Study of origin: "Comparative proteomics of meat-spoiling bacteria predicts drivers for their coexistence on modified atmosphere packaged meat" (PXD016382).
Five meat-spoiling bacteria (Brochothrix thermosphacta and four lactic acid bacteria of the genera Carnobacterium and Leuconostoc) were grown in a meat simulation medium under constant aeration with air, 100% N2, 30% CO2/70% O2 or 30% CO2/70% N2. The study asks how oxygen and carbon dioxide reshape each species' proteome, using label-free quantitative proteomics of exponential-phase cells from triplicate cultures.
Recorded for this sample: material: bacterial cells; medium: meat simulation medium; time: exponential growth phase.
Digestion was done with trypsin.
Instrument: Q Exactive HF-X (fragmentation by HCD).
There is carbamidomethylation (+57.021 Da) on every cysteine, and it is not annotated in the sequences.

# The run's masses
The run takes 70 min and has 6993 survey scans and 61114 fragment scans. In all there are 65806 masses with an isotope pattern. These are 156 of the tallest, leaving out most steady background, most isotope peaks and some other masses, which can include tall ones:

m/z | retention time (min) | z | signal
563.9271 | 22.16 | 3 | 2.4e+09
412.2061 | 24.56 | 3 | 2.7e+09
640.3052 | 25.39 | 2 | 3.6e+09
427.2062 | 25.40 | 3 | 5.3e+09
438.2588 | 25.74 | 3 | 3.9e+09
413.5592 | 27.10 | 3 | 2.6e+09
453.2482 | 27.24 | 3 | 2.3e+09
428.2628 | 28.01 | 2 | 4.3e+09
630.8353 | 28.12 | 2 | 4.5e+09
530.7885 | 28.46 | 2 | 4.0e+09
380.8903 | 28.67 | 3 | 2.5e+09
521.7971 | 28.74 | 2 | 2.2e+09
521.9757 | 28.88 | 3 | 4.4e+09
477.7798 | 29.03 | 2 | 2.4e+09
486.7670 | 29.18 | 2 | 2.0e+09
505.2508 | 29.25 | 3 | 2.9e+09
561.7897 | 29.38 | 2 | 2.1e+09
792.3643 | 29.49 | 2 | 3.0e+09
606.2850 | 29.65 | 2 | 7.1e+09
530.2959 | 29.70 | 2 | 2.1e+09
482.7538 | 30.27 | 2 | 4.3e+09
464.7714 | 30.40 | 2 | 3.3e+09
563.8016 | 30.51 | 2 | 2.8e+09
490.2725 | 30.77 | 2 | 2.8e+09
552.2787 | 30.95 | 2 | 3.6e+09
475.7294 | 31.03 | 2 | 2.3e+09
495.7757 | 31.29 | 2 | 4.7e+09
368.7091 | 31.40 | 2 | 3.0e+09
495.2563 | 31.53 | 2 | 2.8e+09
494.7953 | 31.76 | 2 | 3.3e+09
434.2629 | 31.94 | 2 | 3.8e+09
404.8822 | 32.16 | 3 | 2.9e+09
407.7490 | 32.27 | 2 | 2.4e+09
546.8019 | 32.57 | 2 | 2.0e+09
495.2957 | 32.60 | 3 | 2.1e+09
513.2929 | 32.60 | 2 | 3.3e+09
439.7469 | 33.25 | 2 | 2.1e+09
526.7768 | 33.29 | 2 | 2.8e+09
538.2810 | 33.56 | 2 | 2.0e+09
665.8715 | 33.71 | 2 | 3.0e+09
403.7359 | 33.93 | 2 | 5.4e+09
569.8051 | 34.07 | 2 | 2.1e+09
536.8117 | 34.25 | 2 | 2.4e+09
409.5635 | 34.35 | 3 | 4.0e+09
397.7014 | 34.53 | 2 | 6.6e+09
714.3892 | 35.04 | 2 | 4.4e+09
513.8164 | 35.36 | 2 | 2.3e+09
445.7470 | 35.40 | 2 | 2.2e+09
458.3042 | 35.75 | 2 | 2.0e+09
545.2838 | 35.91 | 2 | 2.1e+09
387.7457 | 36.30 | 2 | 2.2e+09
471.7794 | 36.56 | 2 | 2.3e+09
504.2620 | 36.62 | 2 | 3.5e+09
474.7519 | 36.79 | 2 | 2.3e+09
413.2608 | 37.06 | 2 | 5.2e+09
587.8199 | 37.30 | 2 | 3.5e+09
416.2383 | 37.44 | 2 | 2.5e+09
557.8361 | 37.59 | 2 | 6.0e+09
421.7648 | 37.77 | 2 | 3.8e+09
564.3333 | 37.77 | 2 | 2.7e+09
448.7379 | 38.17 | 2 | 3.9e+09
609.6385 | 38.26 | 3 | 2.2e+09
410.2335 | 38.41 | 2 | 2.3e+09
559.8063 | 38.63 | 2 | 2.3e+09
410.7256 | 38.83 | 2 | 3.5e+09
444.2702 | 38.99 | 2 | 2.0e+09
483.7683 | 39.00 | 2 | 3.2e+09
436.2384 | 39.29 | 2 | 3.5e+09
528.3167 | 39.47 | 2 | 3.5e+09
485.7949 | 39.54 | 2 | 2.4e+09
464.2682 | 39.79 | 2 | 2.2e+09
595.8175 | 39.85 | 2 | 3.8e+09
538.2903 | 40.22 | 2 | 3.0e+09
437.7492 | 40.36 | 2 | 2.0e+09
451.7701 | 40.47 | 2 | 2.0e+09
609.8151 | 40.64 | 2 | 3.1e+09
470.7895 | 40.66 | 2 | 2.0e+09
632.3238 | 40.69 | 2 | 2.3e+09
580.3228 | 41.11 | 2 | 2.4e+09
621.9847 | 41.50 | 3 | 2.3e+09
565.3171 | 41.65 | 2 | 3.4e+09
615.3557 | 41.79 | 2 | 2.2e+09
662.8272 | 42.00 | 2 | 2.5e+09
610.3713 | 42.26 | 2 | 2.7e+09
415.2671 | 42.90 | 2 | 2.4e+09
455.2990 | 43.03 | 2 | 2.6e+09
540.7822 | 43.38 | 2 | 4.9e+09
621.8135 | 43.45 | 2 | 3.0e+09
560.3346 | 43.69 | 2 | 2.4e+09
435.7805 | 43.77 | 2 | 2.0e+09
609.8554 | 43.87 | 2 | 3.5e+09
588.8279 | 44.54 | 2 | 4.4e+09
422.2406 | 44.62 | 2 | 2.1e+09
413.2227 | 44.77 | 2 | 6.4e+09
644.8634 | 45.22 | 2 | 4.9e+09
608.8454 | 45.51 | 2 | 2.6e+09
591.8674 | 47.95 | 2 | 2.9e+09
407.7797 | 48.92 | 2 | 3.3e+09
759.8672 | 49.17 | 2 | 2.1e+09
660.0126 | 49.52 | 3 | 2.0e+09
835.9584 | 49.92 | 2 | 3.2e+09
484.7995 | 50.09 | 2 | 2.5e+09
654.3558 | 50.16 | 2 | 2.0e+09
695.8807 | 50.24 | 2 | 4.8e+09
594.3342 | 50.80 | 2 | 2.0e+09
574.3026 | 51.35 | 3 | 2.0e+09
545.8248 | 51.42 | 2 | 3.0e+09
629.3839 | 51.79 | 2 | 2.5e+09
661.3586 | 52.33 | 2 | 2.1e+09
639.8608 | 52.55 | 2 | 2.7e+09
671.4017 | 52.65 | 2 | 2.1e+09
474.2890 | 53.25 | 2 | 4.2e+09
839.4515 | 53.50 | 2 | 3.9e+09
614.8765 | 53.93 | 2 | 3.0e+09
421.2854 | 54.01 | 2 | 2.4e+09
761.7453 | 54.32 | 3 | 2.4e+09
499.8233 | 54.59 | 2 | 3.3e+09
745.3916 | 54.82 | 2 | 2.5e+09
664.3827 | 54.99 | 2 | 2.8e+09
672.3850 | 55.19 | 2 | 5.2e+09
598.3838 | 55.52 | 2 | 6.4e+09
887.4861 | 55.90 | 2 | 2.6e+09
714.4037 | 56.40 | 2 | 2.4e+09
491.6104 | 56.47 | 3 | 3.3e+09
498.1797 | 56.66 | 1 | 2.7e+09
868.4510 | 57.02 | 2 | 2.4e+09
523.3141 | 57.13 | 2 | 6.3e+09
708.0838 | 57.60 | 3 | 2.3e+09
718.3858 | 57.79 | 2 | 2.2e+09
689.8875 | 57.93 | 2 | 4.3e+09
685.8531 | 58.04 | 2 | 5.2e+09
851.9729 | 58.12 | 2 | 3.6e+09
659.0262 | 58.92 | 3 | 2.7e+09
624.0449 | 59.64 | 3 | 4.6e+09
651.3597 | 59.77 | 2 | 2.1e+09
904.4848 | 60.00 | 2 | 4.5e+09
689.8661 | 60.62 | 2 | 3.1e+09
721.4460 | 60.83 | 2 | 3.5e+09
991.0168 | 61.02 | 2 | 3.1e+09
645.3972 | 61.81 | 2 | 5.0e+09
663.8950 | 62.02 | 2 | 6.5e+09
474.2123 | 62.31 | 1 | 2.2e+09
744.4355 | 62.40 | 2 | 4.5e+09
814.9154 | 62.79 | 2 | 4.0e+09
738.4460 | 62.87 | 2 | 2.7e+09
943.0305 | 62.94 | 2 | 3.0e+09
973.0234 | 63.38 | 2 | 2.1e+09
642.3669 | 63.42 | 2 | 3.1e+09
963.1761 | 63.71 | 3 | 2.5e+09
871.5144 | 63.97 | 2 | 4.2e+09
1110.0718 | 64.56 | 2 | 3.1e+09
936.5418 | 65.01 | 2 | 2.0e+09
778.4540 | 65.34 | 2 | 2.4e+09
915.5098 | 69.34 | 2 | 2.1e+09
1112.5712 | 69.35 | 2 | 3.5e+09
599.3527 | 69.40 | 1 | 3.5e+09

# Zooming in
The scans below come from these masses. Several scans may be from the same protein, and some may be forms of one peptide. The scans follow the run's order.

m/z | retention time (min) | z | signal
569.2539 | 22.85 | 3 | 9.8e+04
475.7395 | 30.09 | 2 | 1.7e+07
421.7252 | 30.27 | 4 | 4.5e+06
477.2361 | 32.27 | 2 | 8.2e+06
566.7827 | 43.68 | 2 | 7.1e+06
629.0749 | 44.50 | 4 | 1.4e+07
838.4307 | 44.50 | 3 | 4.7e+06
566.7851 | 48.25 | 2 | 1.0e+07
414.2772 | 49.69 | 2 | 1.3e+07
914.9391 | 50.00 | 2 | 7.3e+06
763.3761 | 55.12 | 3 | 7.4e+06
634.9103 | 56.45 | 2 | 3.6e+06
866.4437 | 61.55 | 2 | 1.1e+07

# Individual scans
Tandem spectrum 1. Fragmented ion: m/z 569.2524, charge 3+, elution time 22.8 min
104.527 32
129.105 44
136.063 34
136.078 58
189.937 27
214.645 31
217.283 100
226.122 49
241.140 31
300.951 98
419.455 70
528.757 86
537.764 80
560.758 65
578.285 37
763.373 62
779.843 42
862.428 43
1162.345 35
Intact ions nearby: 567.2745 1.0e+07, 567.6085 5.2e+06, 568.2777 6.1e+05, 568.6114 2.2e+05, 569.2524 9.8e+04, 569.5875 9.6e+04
Possible sequences: unidentified

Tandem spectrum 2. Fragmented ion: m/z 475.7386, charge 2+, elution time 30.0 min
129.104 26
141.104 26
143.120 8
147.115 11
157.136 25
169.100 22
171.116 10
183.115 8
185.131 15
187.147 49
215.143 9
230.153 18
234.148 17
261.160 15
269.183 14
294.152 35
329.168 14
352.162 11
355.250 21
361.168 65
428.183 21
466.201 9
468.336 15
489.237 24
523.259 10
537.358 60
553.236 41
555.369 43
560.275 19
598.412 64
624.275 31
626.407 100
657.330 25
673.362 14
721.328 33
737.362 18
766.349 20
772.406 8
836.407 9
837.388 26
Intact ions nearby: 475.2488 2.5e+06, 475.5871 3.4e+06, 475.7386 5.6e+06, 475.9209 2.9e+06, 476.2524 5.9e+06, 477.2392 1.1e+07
Possible sequences: {"IANEFDNK": 0.90}
From: Flippase (MX635_07905, A0AAW8R9E4)
Peak identities: 129.10 is y1-18, 147.12 is y1, 157.14 is a2, 185.13 is b2, 261.16 is y2, 523.26 is y4, 766.35 is y6, 837.39 is y7

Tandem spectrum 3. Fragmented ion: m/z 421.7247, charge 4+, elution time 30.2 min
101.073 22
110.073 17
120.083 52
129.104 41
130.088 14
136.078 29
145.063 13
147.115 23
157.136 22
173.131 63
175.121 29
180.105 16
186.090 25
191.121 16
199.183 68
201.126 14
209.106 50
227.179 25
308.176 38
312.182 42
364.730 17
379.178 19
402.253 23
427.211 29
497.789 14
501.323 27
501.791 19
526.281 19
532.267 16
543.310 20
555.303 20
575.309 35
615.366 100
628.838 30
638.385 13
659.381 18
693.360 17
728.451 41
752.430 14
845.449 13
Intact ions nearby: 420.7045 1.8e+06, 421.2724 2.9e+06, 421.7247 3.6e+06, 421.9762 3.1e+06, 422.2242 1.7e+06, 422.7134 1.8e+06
Possible sequences: {"IANEFDNKNHVQVR": 0.99}
From: Flippase (MX635_07905, A0AAW8R9E4)
Peak identities: 101.07 is Q immonium, 110.07 is H immonium, 120.08 is F immonium, 157.14 is a2, 175.12 is y1, 402.25 is y3, 497.79 is y8^2+, 501.32 is y4, 555.30 is y9^2+, 628.84 is y10^2+, 638.39 is y5, 693.36 is y11^2+, 752.43 is y6

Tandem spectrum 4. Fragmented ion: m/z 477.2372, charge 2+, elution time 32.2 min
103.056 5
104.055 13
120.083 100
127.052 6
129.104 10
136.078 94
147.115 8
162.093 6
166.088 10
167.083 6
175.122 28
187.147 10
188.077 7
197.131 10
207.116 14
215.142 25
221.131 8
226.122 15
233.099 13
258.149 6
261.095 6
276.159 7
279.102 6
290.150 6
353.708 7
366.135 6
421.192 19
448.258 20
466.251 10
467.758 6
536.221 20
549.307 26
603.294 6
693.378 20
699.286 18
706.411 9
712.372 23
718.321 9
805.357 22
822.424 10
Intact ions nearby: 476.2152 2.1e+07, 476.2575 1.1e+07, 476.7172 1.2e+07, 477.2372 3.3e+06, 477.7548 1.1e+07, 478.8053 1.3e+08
Possible sequences: {"MENLYQR": 0.90}
From: Uncharacterized protein (CKN69_12790, A0A7Z8CWP3)
Peak identities: 104.06 is M immonium, 136.08 is Y immonium, 175.12 is y1, 233.10 is a2, 261.10 is b2, 693.38 is y5, 822.42 is y6

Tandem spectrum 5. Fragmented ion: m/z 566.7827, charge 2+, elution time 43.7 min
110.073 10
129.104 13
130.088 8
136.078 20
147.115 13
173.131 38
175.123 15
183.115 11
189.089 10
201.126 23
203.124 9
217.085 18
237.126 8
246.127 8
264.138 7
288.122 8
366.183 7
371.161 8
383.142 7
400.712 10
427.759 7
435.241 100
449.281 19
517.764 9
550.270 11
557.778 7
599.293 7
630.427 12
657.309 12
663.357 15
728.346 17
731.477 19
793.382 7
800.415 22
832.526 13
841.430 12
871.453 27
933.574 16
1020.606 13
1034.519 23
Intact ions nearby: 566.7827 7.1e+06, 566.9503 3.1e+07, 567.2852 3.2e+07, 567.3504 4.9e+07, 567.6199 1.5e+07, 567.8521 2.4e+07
Possible sequences: {"QYLAGDFYR": 0.90}
From: Uncharacterized protein (CKN69_12790, A0A7Z8CWP3)
Peak identities: 136.08 is Y immonium, 264.14 is a2, 557.78 is parent-18^2+, 657.31 is y5, 728.35 is y6, 841.43 is y7

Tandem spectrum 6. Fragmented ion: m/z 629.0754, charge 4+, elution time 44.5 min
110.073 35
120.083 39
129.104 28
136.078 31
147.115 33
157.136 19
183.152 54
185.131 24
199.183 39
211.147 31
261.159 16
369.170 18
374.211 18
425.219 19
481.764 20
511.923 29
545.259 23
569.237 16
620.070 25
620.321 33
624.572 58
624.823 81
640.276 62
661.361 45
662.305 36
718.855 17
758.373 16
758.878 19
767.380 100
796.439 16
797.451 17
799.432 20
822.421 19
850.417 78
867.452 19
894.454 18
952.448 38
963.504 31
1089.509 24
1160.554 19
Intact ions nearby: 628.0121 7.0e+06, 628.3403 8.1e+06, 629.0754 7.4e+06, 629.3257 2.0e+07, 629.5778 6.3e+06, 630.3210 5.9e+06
Possible sequences: {"QGEDRAPILPIYAHTENEQGFK": 0.90}
From: MBL fold metallo-hydrolase (CKN69_08195, A0A2R7ZZD3)
Peak identities: 110.07 is H immonium, 120.08 is F immonium, 129.10 is y1-18, 136.08 is Y immonium, 147.12 is y1, 183.15 is internal PI-28, 211.15 is internal PI, 369.17 is b7-17^2+, 374.21 is internal PIY, 425.22 is b8-18^2+, 481.76 is b9-18^2+, 511.92 is y13^3+, 545.26 is y9^2+, 569.24 is b5-17, 624.57 is parent-18^4+, 624.82 is parent-17^4+, 640.28 is b6-17, 662.31 is y11^2+, 718.86 is y12^2+, 758.37 is y13-18^2+, 758.88 is y13-18^2+ isotope, 767.38 is y13^2+, 850.42 is b8-17, 867.45 is b8, 952.45 is y8, 963.50 is b9-17, 1089.51 is y9, 1160.55 is y10

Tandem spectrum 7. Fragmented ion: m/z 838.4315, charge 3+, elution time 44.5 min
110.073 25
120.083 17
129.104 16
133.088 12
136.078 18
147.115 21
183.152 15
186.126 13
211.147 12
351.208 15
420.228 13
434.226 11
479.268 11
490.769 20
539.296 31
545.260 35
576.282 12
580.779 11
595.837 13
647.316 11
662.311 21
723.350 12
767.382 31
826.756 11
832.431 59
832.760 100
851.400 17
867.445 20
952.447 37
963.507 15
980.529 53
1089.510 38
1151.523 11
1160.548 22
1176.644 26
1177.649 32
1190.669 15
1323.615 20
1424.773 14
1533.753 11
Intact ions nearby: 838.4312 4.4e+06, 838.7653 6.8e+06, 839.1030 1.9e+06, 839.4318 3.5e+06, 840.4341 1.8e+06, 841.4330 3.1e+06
Same neutral mass as scan 6, in a different charge state and at about the same time. The peaks in common include that scan's b8, y1, y8, y9, y9^2+, y10, y11^2+ and y13^2+.
Possible sequences: {"QGEDRAPILPIYAHTENEQGFK": 0.99}
From: MBL fold metallo-hydrolase (CKN69_08195, A0A2R7ZZD3)
Peak identities: 110.07 is H immonium, 120.08 is F immonium, 129.10 is y1-18, 136.08 is Y immonium, 147.12 is y1, 183.15 is internal PI-28, 211.15 is internal PI, 351.21 is y3, 434.23 is b8^2+, 479.27 is y4, 490.77 is b9^2+, 539.30 is b10^2+, 545.26 is y9^2+, 580.78 is y10^2+, 595.84 is b11^2+, 662.31 is y11^2+, 767.38 is y13^2+, 832.43 is parent-18^3+, 832.76 is parent-17^3+, 851.40 is y7, 867.45 is b8, 952.45 is y8, 963.51 is b9-17, 980.53 is b9, 1089.51 is y9, 1160.55 is y10, 1190.67 is b11, 1323.62 is y11, 1424.77 is b13, 1533.75 is y13

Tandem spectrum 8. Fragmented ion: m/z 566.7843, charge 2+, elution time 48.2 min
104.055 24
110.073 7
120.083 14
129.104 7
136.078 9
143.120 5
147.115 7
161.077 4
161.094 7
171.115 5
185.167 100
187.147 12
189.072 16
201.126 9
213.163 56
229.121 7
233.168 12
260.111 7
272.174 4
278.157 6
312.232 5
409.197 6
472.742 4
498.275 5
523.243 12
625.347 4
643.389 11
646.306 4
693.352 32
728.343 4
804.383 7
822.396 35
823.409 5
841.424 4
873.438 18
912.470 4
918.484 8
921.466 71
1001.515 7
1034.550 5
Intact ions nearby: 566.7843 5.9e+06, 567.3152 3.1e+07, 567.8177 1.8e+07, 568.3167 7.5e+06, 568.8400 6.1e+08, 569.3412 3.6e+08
Possible sequences: {"QYLAGDFYR": 0.75, "other": 0.25}
From: Uncharacterized protein (CKN69_12790, A0A7Z8CWP3), if the peptide is right
Peak identities: 120.08 is F immonium, 136.08 is Y immonium, 728.34 is y6, 823.41 is y7-18, 841.42 is y7

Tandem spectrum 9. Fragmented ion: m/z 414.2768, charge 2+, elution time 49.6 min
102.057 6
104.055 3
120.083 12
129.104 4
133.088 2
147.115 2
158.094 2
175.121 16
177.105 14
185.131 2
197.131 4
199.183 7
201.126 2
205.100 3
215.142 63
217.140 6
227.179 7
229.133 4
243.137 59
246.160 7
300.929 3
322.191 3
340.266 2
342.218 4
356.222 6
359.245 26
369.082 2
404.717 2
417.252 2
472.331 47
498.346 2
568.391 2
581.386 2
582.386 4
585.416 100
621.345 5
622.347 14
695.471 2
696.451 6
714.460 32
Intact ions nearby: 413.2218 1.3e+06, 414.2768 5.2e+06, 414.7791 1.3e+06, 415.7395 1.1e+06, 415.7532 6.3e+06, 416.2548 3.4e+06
Possible sequences: {"LEILLAR": 0.99}
From: Uncharacterized protein (CKN69_12790, A0A7Z8CWP3)
Peak identities: 102.06 is E immonium, 158.09 is y1-17, 175.12 is y1, 185.13 is internal LA, 199.18 is internal IL-28, 215.14 is a2, 227.18 is internal IL, 229.13 is y2-17, 243.14 is b2, 246.16 is y2, 340.27 is internal ILL, 342.22 is y3-17, 356.22 is b3, 359.25 is y3, 472.33 is y4, 568.39 is y5-17, 585.42 is y5, 696.45 is y6-18, 714.46 is y6

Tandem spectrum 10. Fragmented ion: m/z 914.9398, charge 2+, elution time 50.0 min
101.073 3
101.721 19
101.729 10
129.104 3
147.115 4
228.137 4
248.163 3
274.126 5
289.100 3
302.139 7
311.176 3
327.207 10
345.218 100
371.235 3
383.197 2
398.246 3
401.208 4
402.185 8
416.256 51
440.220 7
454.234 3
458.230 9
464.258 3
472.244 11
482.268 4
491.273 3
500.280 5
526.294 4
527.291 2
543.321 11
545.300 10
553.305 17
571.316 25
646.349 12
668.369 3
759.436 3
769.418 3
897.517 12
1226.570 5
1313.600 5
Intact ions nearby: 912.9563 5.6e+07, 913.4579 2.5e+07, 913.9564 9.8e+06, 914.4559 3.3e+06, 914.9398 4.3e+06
Possible sequences: {"ICQISPDCYSIACLK isolated at M+1": 0.90}
From: Uncharacterized protein (CKN69_12790, A0A7Z8CWP3)
Peak identities: 101.07 is Q immonium, 129.10 is y1-18, 147.12 is y1, 274.13 is b2, 402.19 is b3, 491.27 is y4, 1226.57 is y10, 1313.60 is y11

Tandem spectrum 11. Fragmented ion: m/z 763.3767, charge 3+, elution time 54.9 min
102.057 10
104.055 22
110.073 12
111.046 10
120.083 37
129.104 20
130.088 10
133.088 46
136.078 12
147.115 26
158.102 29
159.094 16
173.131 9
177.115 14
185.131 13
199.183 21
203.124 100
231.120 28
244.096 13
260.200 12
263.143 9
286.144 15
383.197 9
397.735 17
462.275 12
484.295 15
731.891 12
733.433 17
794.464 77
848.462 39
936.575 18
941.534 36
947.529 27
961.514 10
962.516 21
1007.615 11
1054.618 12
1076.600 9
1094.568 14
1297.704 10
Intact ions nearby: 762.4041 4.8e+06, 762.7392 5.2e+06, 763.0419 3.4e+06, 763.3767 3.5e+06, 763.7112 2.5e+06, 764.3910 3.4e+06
Possible sequences: {"MVSNENEWNELFPNVHSLK isolated at M+1": 0.85, "other": 0.15}
From: Shikimate kinase (CKN69_09065, A0A2R8A3Y7)
Peak identities: 102.06 is E immonium, 104.06 is M immonium, 110.07 is H immonium, 120.08 is F immonium, 129.10 is y1-18, 130.09 is y1-17, 147.12 is y1, 159.09 is W immonium, 203.12 is a2, 231.12 is b2, 244.10 is internal NE, 260.20 is y2, 397.74 is y7^2+, 484.30 is y4, 794.46 is y7, 941.53 is y8, 1054.62 is y9, 1297.70 is y11

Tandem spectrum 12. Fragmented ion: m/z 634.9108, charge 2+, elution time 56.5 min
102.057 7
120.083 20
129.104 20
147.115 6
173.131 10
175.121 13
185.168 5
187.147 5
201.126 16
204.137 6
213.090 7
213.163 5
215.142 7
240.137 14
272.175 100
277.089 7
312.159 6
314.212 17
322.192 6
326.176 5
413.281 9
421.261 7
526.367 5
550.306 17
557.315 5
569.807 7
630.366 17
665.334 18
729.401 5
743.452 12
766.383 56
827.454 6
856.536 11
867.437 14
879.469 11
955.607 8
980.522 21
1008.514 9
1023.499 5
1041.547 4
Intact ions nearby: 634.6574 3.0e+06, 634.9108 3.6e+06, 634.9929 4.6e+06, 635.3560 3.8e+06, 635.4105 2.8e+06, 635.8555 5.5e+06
Possible sequences: {"SLIVLIGAQAVGK": 0.99}
From: Shikimate kinase (CKN69_09065, A0A2R8A3Y7)
Peak identities: 129.10 is y1-18, 147.12 is y1, 173.13 is a2, 201.13 is b2, 204.14 is y2, 314.21 is b3, 413.28 is b4, 526.37 is b5, 630.37 is y7, 743.45 is y8, 856.54 is y9, 955.61 is y10

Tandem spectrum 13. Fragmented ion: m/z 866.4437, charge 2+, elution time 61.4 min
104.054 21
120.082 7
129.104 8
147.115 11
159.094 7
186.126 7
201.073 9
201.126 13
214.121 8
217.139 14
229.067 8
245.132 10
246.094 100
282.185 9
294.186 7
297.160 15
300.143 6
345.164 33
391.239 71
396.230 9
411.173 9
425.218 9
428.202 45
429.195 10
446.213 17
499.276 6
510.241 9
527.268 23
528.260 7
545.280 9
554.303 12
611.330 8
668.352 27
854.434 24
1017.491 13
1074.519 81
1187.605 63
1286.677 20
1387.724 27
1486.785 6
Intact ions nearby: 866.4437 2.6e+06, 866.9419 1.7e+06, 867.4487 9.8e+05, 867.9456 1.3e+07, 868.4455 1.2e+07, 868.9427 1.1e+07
Possible sequences: {"MNVTVLGYWGGYPFK": 0.99}
From: MBL fold metallo-hydrolase (CKN69_08195, A0A2R7ZZD3)
Peak identities: 104.05 is M immonium, 120.08 is F immonium, 129.10 is y1-18, 147.12 is y1, 159.09 is W immonium, 186.13 is internal NV-28, 201.13 is internal VT, 214.12 is internal NV, 229.07 is b2-17, 245.13 is internal PF, 246.09 is b2, 294.19 is y2, 345.16 is b3, 391.24 is y3, 428.20 is b4-18, 446.21 is b4, 527.27 is b5-18, 528.26 is b5-17, 545.28 is b5, 554.30 is y4, 611.33 is y5, 668.35 is y6, 854.43 is y7, 1017.49 is y8, 1074.52 is y9, 1187.61 is y10, 1286.68 is y11, 1387.72 is y12, 1486.79 is y13

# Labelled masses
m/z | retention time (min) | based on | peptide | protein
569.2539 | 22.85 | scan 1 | no label | -
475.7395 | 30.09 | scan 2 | IANEFDNK | Flippase (A0AAW8R9E4)
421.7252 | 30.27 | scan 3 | IANEFDNKNHVQVR | Flippase (A0AAW8R9E4)
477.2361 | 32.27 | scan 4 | MENLYQR | Uncharacterized protein (A0A7Z8CWP3)
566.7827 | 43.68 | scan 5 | QYLAGDFYR | Uncharacterized protein (A0A7Z8CWP3)
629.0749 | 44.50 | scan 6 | QGEDRAPILPIYAHTENEQGFK | MBL fold metallo-hydrolase (A0A2R7ZZD3)
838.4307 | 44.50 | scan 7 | QGEDRAPILPIYAHTENEQGFK | MBL fold metallo-hydrolase (A0A2R7ZZD3)
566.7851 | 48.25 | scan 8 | QYLAGDFYR (uncertain) | Uncharacterized protein (A0A7Z8CWP3), if the peptide is right
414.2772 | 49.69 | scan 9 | LEILLAR | Uncharacterized protein (A0A7Z8CWP3)
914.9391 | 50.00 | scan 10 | ICQISPDCYSIACLK isolated at M+1 | Uncharacterized protein (A0A7Z8CWP3)
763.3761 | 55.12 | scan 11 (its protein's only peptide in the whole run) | MVSNENEWNELFPNVHSLK isolated at M+1 | Shikimate kinase (A0A2R8A3Y7) (rests on one peptide)
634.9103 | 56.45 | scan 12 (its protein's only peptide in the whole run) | SLIVLIGAQAVGK | Shikimate kinase (A0A2R8A3Y7) (rests on one peptide)
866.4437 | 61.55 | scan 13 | MNVTVLGYWGGYPFK | MBL fold metallo-hydrolase (A0A2R7ZZD3)

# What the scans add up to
- Scans 2 and 3: 2 peptides of Flippase (MX635_07905, A0AAW8R9E4). These scans cover residues 266-279 of its 475 residues.
- Scans 4, 5, 9 and 10: 4 peptides of Uncharacterized protein (CKN69_12790, A0A7Z8CWP3). These scans cover residues 1-7, 20-43 and 95-101 of its 115 residues. Scan 8 may belong here too.
- Scans 6, 7 and 13: 2 peptides of MBL fold metallo-hydrolase (CKN69_08195, A0A2R7ZZD3). These scans cover residues 1-15 and 82-103 of its 248 residues.
- Scans 11 and 12: 2 peptides of Shikimate kinase (CKN69_09065, A0A2R8A3Y7). These scans cover residues 2-14 and 154-172 of its 194 residues.